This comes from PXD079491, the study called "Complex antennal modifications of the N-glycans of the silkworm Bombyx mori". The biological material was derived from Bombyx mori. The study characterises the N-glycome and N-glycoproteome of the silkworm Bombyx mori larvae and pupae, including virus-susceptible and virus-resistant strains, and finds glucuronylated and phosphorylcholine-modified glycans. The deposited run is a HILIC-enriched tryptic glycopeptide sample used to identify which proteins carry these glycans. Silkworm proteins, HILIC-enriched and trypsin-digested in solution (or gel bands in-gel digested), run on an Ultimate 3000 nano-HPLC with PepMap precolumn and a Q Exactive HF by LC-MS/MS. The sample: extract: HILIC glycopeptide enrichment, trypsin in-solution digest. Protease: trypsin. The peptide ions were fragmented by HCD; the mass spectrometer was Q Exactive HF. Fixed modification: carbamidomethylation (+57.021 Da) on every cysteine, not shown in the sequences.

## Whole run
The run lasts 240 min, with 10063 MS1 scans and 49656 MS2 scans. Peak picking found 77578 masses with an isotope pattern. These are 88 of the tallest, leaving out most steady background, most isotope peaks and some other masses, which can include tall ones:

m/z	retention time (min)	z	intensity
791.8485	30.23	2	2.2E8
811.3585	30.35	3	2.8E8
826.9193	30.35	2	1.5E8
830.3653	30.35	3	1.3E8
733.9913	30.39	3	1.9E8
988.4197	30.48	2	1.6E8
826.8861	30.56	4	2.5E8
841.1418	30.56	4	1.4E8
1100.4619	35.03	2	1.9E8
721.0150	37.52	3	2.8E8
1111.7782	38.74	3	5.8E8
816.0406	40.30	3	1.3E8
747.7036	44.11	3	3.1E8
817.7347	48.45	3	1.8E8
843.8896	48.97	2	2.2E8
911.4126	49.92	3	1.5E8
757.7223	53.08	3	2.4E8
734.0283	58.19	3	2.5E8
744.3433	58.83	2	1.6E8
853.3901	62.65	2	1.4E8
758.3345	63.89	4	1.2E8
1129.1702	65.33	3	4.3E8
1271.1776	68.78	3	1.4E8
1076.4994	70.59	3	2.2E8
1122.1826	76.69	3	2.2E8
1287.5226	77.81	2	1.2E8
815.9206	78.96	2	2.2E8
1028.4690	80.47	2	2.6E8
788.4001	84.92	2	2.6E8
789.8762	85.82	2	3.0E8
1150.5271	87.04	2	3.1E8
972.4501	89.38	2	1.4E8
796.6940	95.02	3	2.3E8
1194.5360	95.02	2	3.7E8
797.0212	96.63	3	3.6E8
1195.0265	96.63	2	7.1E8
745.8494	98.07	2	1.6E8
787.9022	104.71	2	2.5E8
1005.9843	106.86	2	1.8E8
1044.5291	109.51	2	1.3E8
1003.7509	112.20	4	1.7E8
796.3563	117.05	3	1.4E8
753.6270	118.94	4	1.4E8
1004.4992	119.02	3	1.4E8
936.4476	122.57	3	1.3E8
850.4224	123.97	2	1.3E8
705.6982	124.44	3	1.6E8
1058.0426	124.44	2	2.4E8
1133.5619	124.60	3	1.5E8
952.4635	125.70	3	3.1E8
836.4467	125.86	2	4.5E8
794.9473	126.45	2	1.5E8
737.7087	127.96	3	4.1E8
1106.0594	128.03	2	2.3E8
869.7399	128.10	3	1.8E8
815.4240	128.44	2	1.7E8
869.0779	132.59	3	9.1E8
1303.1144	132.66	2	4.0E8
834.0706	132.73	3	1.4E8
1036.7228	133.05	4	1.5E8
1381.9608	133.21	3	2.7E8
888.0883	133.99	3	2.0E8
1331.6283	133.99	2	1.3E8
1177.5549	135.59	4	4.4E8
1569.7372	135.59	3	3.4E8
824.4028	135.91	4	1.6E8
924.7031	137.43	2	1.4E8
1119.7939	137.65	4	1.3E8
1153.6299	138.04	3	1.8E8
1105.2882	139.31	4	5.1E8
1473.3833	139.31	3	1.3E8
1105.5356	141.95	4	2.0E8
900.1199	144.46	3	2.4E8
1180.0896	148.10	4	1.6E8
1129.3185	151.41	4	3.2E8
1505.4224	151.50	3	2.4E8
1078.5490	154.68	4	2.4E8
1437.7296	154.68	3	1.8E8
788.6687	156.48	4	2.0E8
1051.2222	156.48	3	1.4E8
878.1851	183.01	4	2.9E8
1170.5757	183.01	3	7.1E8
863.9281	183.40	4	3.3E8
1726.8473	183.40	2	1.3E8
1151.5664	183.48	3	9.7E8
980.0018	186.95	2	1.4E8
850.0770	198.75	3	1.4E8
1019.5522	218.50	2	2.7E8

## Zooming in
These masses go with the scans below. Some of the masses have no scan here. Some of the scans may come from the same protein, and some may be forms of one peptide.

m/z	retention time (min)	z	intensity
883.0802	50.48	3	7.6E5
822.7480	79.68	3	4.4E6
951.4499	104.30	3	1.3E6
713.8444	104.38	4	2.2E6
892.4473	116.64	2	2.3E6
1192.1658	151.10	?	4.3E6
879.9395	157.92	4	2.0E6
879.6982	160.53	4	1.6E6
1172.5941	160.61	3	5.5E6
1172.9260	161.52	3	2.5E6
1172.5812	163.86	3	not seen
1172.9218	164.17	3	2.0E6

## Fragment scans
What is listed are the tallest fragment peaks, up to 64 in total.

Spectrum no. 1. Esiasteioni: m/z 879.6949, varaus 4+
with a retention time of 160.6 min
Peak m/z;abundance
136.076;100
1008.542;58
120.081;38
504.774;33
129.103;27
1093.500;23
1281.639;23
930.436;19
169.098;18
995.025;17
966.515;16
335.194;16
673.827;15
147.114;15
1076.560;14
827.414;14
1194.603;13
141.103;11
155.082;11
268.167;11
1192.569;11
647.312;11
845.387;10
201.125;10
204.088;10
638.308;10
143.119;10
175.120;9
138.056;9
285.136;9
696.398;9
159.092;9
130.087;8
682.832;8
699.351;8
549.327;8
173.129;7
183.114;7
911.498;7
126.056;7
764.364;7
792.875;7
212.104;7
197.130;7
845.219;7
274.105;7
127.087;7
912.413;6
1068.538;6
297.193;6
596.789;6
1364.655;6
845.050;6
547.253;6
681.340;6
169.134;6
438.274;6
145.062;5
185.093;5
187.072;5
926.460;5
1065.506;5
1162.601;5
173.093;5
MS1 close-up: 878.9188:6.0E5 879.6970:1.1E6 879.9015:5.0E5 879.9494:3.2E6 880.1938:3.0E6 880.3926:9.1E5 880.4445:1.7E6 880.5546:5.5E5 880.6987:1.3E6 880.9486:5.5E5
Annotated peaks: 147.11 y1, 335.19 y3, 549.33 y5, 696.40 y6, 1008.54 y9, 504.77 y9^2, 1194.60 y11, 1281.64 y12, 966.52 y19^2, 995.03 y20^2, 1076.56 y21^2, 1162.60 y23^2, 285.14 b2, 699.35 b6, 930.44 b9, 1093.50 b10, 547.25 b10^2, 1192.57 b11, 596.79 b11^2, 647.31 b12^2, 1364.66 b13, 682.83 b13^2, 764.36 b14^2, 792.88 b15^2, 926.46 b18^2, 1068.54 b21^2, 129.10 y1-H2O, 130.09 y1-NH3, 681.34 b6-H2O, 638.31 b12-H2O^2, 673.83 b13-H2O^2, 1065.51 a10, 127.09 internal-GP-CO, 145.06 internal-SG, 155.08 internal-GP, 173.09 internal-TA, 173.13 internal-SI-CO, 183.11 internal-SI-H2O, 185.09 internal-PS, 187.07 internal-GE, 201.13 internal-SI, 212.10 internal-GPG, 268.17 internal-PGL, 274.11 internal-SGE, 120.08 imm(F), 136.08 imm(Y)
Candidates, best first:
1. FHVDSISSGYVTAYGPGLINGVSGEPSQFTISTK - high, 99%

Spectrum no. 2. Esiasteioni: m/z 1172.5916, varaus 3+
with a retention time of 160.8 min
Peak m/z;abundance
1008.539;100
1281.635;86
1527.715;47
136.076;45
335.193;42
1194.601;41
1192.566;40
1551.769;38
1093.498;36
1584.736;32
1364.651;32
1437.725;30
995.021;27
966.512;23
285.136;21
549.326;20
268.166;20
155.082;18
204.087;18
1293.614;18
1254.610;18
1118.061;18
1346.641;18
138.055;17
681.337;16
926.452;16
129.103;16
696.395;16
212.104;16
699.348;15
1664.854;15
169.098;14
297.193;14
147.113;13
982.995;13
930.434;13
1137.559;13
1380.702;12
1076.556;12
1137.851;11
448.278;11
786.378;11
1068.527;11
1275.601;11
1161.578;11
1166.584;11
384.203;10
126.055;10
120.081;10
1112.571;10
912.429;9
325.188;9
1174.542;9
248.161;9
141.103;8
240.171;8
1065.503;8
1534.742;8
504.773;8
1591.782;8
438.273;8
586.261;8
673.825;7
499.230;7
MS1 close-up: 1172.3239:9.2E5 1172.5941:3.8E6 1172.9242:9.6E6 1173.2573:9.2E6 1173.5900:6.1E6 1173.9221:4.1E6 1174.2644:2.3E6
The same neutral mass as scan 1, in a different charge state and at about the same time. The peaks in common include that scan's y6, y9, y9^2, y11, y12, y19^2, y20^2 and y21^2.
Annotated peaks: 147.11 y1, 248.16 y2, 335.19 y3, 448.28 y4, 549.33 y5, 696.40 y6, 1008.54 y9, 504.77 y9^2, 1194.60 y11, 1281.64 y12, 1380.70 y13, 1437.73 y14, 1551.77 y15, 1664.85 y16, 966.51 y19^2, 995.02 y20^2, 1076.56 y21^2, 285.14 b2, 384.20 b3, 499.23 b4, 586.26 b5, 699.35 b6, 786.38 b7, 930.43 b9, 1093.50 b10, 1192.57 b11, 1293.61 b12, 1364.65 b13, 1527.72 b14, 1584.74 b15, 926.45 b18^2, 983.00 b19^2, 1068.53 b21^2, 1118.06 b22^2, 1161.58 b23^2, 1254.61 b25^2, 1346.64 b27^2, 1534.74 b30^2, 129.10 y1-H2O, 681.34 b6-H2O, 912.43 b9-H2O, 1275.60 b12-H2O, 673.83 b13-H2O^2, 1065.50 a10, 1166.58 parent-H2O^3, 155.08 internal-GP, 212.10 internal-GPG, 268.17 internal-PGL, 325.19 internal-GPGL, 120.08 imm(F), 136.08 imm(Y)
Candidates, best first:
1. FHVDSISSGYVTAYGPGLINGVSGEPSQFTISTK - high, 99%

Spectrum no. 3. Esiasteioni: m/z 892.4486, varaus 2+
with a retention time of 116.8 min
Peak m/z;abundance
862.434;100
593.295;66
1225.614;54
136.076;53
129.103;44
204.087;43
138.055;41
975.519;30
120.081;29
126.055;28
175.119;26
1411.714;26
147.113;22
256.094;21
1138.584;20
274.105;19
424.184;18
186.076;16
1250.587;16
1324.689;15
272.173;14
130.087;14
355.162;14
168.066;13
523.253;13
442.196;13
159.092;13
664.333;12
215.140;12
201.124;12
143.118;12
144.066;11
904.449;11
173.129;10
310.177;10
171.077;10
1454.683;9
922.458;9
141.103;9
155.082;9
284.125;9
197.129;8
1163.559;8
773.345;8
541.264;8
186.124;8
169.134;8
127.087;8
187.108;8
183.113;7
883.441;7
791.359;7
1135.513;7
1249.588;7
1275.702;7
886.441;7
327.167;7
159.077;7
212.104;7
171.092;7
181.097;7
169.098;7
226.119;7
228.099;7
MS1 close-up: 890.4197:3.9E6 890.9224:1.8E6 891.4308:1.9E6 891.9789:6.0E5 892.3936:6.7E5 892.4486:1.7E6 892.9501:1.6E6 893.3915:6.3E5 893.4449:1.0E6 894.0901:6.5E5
Annotated peaks: 147.11 y1, 310.18 y2, 593.30 y5, 664.33 y6, 862.43 y8, 975.52 y9, 1138.58 y10, 1225.61 y11, 1324.69 y12, 1411.71 y13, 274.11 b3, 922.46 b9, 129.10 y1-H2O, 130.09 y1-NH3, 256.09 b3-H2O, 355.16 b4-H2O, 442.20 b5-H2O, 541.26 b6-H2O, 791.36 b8-H2O, 904.45 b9-H2O, 883.44 parent-H2O^2, 127.09 internal-PG-CO, 141.10 internal-AP-CO, 155.08 internal-PG, 159.08 internal-GT, 169.10 internal-AP, 173.13 internal-TV-CO, 183.11 internal-TV-H2O, 187.11 internal-VS, 201.12 internal-TV, 226.12 internal-APG, 284.13 internal-PGE, 327.17 internal-TAPG, 136.08 imm(Y)
Candidates, best first:
1. DGTVSVSYLPTAPGEYK - high, 99%

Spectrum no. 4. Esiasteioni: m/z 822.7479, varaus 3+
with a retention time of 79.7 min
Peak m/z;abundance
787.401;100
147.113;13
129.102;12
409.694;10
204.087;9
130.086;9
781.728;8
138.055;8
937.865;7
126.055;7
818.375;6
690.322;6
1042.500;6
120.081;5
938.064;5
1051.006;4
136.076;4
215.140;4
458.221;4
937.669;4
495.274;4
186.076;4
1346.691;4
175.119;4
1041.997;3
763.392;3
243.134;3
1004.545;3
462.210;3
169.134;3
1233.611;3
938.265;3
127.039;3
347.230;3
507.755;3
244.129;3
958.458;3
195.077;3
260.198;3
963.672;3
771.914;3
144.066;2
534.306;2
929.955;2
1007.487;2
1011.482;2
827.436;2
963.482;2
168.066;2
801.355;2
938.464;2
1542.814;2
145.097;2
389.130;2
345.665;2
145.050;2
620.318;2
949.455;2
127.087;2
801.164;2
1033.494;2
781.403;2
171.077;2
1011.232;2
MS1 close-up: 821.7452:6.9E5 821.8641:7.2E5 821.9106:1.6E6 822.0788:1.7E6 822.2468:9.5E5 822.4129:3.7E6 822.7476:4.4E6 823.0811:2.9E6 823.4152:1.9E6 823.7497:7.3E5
Annotated peaks: 147.11 y1, 260.20 y2, 347.23 y3, 495.27 y9^2, 1346.69 y12, 1542.81 y14, 771.91 y14^2, 129.10 y1-H2O, 130.09 y1-NH3, 215.14 y4-NH3^2, 763.39 y14-NH3^2, 1233.61 parent^2
Candidates, best first:
1. [Acetyl]-M[Oxidation]PSGHIDQPVIEDNRDGTVSIK - fairly high, 90%

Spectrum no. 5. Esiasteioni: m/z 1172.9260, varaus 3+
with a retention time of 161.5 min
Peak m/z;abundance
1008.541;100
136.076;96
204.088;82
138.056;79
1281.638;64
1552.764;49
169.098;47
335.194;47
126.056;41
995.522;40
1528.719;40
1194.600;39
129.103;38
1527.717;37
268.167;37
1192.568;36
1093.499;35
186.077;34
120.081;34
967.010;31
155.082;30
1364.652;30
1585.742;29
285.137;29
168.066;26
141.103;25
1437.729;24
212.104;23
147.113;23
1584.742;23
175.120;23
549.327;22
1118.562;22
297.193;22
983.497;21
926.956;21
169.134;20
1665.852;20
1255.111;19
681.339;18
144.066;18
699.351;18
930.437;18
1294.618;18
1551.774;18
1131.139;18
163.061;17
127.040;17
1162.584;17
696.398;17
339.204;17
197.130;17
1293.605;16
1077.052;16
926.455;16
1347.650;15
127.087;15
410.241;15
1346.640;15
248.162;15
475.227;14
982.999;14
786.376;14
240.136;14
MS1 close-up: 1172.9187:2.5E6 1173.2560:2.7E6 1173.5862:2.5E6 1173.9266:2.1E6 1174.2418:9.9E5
Relative to scan 2, this peptide measures about 1.00 Da heavier. The peaks in common include scan 2's y2, y3, y5, y6, y9, y11, y12 and y14. Shifted by that mass, divided by the ion's charge: scan 2's b22^2 to 1118.56, b25^2 to 1255.11, y15 to 1552.76, y16 to 1665.85, y19^2 to 967.01.
Annotated peaks: 147.11 y1, 248.16 y2, 335.19 y3, 549.33 y5, 696.40 y6, 1008.54 y9, 1194.60 y11, 1281.64 y12, 1437.73 y14, 1552.76 y15, 1665.85 y16, 967.01 y19^2, 995.52 y20^2, 1077.05 y21^2, 285.14 b2, 699.35 b6, 786.38 b7, 930.44 b9, 1093.50 b10, 1192.57 b11, 1293.61 b12, 1364.65 b13, 1527.72 b14, 1584.74 b15, 926.46 b18^2, 983.00 b19^2, 1118.56 b22^2, 1255.11 b25^2, 129.10 y1-H2O, 681.34 b6-H2O, 1346.64 b13-H2O, 1294.62 b26-H2O^2, 127.09 internal-GP-CO, 155.08 internal-GP, 212.10 internal-GPG, 268.17 internal-PGL, 120.08 imm(F), 136.08 imm(Y), 926.96 b18^2+i, 983.50 b19^2+i, 1347.65 b13-H2O+i, 1528.72 b14+i, 1585.74 b15+i
Candidates, best first:
1. FHVDSISSGYVTAYGPGLIN[Deamidated]GVSGEPSQFTISTK - high, 98%

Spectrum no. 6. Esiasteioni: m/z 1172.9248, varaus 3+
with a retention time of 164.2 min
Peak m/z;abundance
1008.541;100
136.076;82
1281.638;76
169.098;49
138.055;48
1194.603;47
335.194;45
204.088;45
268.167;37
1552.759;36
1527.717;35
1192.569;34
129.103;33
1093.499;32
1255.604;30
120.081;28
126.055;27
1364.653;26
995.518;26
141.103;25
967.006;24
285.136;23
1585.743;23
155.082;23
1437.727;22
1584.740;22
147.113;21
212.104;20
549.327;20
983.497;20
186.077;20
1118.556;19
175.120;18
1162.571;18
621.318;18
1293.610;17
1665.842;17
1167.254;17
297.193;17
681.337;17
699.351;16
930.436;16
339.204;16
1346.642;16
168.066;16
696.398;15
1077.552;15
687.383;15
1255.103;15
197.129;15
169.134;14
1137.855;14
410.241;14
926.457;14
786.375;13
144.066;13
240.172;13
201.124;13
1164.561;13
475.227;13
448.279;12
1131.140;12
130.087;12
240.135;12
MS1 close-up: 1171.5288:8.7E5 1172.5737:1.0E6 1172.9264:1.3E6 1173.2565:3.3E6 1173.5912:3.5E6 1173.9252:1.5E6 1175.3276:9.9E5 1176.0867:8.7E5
Same precursor as scan 5, but 3 min later. The peaks in common include that scan's y9, y11, y12, y14, y15, y16, y19^2 and y20^2.
Annotated peaks: 147.11 y1, 335.19 y3, 448.28 y4, 549.33 y5, 696.40 y6, 1008.54 y9, 1194.60 y11, 1281.64 y12, 1437.73 y14, 1552.76 y15, 1665.84 y16, 967.01 y19^2, 995.52 y20^2, 285.14 b2, 699.35 b6, 786.38 b7, 930.44 b9, 1093.50 b10, 1192.57 b11, 1293.61 b12, 1364.65 b13, 1527.72 b14, 1584.74 b15, 926.46 b18^2, 1118.56 b22^2, 1255.10 b25^2, 129.10 y1-H2O, 130.09 y1-NH3, 681.34 b6-H2O, 1346.64 b13-H2O, 155.08 internal-GP, 201.12 internal-SI, 212.10 internal-GPG, 268.17 internal-PGL, 120.08 imm(F), 136.08 imm(Y), 1255.60 b25^2+i, 1585.74 b15+i
Candidates, best first:
1. FHVDSISSGYVTAYGPGLIN[Deamidated]GVSGEPSQFTISTK - high, 99%

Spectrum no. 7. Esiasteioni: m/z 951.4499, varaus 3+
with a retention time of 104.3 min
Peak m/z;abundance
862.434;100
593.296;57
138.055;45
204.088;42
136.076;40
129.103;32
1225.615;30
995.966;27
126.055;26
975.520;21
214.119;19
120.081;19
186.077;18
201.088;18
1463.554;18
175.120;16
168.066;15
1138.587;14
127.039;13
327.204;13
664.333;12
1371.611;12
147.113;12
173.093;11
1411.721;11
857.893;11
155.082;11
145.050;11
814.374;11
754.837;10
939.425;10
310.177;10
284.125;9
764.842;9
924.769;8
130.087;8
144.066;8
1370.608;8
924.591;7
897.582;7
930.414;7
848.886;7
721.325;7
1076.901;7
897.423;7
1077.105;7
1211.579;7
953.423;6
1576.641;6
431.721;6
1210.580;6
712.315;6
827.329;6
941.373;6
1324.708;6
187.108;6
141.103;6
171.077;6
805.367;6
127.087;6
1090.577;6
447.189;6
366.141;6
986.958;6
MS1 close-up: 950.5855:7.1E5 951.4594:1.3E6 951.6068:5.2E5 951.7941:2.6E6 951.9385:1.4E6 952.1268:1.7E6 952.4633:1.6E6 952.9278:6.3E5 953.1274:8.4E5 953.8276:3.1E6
Compared with scan 3, this peptide measures about 1068.45 Da heavier. Shared peaks include that scan's y2, y5, y6, y8, y9, y10, y11 and y13.
Annotated peaks: 147.11 y1, 310.18 y2, 593.30 y5, 664.33 y6, 862.43 y8, 431.72 y8^2, 975.52 y9, 1138.59 y10, 1225.62 y11, 1411.72 y13, 201.09 b2, 712.32 b6, 721.33 b13^2, 764.84 b14^2, 814.37 b15^2, 857.89 b16^2, 939.43 b17^2, 995.97 b18^2, 129.10 y1-H2O, 130.09 y1-NH3, 805.37 b15-H2O^2, 848.89 b16-H2O^2, 930.41 b17-H2O^2, 986.96 b18-H2O^2, 173.09 a2, 127.09 internal-PG-CO, 155.08 internal-PG, 187.11 internal-VS, 284.13 internal-PGE, 447.19 internal-PGEY, 136.08 imm(Y)
Candidates, best first:
1. AEITCHDNKDGTVSVSYLPTAPGEYK - high, 99%

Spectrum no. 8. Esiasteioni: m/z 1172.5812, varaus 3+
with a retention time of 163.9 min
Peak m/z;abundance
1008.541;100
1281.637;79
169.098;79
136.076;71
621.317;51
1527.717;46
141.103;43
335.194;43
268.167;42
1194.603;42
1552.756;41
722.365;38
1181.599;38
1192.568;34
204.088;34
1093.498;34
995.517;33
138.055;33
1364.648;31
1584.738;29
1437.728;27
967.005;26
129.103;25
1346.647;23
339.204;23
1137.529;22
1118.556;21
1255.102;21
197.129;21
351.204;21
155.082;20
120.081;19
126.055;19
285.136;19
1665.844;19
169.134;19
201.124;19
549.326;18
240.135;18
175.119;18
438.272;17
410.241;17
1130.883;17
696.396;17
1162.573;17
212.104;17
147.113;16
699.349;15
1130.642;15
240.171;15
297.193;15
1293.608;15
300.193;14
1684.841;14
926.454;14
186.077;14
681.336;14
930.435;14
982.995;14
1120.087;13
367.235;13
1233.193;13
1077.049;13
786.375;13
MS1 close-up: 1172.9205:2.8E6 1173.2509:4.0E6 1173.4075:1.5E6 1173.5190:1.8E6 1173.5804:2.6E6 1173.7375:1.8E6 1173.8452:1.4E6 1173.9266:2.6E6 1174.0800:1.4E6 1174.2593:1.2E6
Same neutral mass as scan 1, at another charge, but 3 min later. The peaks in common include scan 1's b18^2, y1, y3, y5, y6, y9, y11 and y12.
Annotated peaks: 147.11 y1, 335.19 y3, 549.33 y5, 696.40 y6, 1008.54 y9, 1194.60 y11, 1281.64 y12, 1437.73 y14, 1684.84 y33^2, 285.14 b2, 699.35 b6, 786.38 b7, 930.44 b9, 1093.50 b10, 1192.57 b11, 1293.61 b12, 1364.65 b13, 1527.72 b14, 1584.74 b15, 926.45 b18^2, 983.00 b19^2, 1346.65 b27^2, 129.10 y1-H2O, 681.34 b6-H2O, 155.08 internal-GP, 201.12 internal-SI, 212.10 internal-GPG, 268.17 internal-PGL, 120.08 imm(F), 136.08 imm(Y)
Candidates, best first:
1. FHVDSISSGYVTAYGPGLINGVSGEPSQFTISTK - high, 99%

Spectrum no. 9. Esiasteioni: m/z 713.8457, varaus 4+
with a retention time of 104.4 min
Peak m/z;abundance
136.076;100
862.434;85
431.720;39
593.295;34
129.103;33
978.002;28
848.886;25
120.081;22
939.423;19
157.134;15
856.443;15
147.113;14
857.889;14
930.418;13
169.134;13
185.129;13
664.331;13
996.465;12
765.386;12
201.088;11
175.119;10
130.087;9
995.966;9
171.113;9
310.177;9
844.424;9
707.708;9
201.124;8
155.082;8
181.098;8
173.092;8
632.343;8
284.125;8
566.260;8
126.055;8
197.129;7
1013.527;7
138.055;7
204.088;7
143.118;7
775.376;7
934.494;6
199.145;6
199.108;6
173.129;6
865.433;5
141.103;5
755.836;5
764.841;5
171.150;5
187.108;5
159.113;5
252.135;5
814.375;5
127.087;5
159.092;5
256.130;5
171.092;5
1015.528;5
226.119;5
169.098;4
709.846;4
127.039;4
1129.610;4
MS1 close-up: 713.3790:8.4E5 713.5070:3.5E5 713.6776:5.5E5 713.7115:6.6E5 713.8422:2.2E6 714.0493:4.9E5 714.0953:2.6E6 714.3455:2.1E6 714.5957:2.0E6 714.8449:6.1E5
The same neutral mass as scan 7, at another charge and at about the same time. The peaks in common include that scan's b17^2, b18^2, y1, y2, y5, y6, y8 and y8^2.
Annotated peaks: 147.11 y1, 310.18 y2, 593.30 y5, 664.33 y6, 765.39 y7, 862.43 y8, 431.72 y8^2, 201.09 b2, 764.84 b14^2, 814.38 b15^2, 857.89 b16^2, 939.42 b17^2, 995.97 b18^2, 129.10 y1-H2O, 130.09 y1-NH3, 844.42 y8-H2O, 755.84 b14-H2O^2, 848.89 b16-H2O^2, 930.42 b17-H2O^2, 173.09 a2, 127.09 internal-PG-CO, 141.10 internal-AP-CO, 155.08 internal-PG, 159.11 internal-VS-CO, 169.10 internal-AP, 171.11 internal-PT-CO, 173.13 internal-TV-CO, 181.10 internal-PT-H2O, 187.11 internal-VS, 199.11 internal-PT, 201.12 internal-TV, 226.12 internal-APG, 284.13 internal-PGE, 136.08 imm(Y), 996.47 b18^2+i
Candidates, best first:
1. AEITCHDNKDGTVSVSYLPTAPGEYK - fairly high, 90%

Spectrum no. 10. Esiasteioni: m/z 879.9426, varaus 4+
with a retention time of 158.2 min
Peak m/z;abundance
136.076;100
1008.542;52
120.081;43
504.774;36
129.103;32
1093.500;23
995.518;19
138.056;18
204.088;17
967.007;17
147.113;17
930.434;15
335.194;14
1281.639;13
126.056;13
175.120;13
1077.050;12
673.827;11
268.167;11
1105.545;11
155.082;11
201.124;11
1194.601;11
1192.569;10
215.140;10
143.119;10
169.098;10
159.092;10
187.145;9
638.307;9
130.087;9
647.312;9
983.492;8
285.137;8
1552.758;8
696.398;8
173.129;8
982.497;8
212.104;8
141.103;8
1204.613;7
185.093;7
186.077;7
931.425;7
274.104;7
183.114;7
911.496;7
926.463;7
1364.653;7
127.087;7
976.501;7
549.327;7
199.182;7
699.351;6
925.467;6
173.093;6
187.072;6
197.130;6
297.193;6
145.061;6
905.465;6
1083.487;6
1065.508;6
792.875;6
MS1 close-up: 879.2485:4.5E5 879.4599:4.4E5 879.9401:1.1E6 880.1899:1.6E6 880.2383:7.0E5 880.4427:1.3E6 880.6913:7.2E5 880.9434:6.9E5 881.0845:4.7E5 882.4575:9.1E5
The same neutral mass as scan 6, at another charge, but 6 min earlier. The peaks in common include scan 6's y5, y6, y9, y11, y12, y15, y19^2 and y20^2.
Annotated peaks: 147.11 y1, 335.19 y3, 549.33 y5, 696.40 y6, 911.50 y8, 1008.54 y9, 504.77 y9^2, 1194.60 y11, 1281.64 y12, 1552.76 y15, 967.01 y19^2, 995.52 y20^2, 1077.05 y21^2, 285.14 b2, 699.35 b6, 930.43 b9, 1093.50 b10, 1192.57 b11, 647.31 b12^2, 1364.65 b13, 792.88 b15^2, 926.46 b18^2, 129.10 y1-H2O, 130.09 y1-NH3, 638.31 b12-H2O^2, 673.83 b13-H2O^2, 1065.51 a10, 127.09 internal-GP-CO, 145.06 internal-SG, 155.08 internal-GP, 173.09 internal-TA, 173.13 internal-SI-CO, 183.11 internal-SI-H2O, 185.09 internal-PS, 187.07 internal-GE, 187.15 internal-TI-CO, 197.13 internal-TI-H2O, 201.12 internal-SI, 212.10 internal-GPG, 215.14 internal-TI, 268.17 internal-PGL, 274.10 internal-SGE, 120.08 imm(F), 136.08 imm(Y)
Candidates, best first:
1. FHVDSISSGYVTAYGPGLIN[Deamidated]GVSGEPSQFTISTK - fairly high, 95%

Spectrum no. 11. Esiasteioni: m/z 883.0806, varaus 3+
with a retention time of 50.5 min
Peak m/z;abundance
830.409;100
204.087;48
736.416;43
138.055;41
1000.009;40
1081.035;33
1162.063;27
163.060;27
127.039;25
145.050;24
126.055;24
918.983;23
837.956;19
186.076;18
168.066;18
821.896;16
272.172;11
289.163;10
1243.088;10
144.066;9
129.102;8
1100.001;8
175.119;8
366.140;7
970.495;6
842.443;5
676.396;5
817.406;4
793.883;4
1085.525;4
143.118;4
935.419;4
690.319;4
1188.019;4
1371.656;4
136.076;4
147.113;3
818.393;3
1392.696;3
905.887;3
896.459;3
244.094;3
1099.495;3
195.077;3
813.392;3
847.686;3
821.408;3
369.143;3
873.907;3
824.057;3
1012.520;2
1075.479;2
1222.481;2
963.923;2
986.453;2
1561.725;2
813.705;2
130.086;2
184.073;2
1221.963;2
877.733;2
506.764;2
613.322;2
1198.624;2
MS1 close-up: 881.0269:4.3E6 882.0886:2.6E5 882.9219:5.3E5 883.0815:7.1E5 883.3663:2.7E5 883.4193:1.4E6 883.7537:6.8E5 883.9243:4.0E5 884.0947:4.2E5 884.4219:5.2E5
Annotated peaks: none made
Candidates, best first: not identified

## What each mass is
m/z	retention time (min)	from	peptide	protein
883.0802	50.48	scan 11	not assigned	-
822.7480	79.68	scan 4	[Acetyl]-M[Oxidation]PSGHIDQPVIEDNRDGTVSIK	Filamin-A (A0A8R2R6K0)
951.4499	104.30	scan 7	AEITCHDNKDGTVSVSYLPTAPGEYK	Filamin-A (A0A8R2R6K0)
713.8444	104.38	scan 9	AEITCHDNKDGTVSVSYLPTAPGEYK	Filamin-A (A0A8R2R6K0)
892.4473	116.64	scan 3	DGTVSVSYLPTAPGEYK	Filamin-A (A0A8R2R6K0)
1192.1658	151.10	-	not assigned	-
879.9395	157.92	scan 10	FHVDSISSGYVTAYGPGLIN[Deamidated]GVSGEPSQFTISTK	Filamin-A (A0A8R2R6K0)
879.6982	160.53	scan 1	FHVDSISSGYVTAYGPGLINGVSGEPSQFTISTK	Filamin-A (A0A8R2R6K0)
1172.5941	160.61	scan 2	FHVDSISSGYVTAYGPGLINGVSGEPSQFTISTK	Filamin-A (A0A8R2R6K0)
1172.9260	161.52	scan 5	FHVDSISSGYVTAYGPGLIN[Deamidated]GVSGEPSQFTISTK	Filamin-A (A0A8R2R6K0)
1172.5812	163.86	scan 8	FHVDSISSGYVTAYGPGLINGVSGEPSQFTISTK	Filamin-A (A0A8R2R6K0)
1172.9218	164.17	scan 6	FHVDSISSGYVTAYGPGLIN[Deamidated]GVSGEPSQFTISTK	Filamin-A (A0A8R2R6K0)

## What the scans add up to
- Scans 1, 2, 3, 4, 5, 6, 7, 8, 9 and 10: 4 peptides of Filamin-A (A0A8R2R6K0). These scans cover residues 63-84, 111-144 and 161-186 of its 899 residues.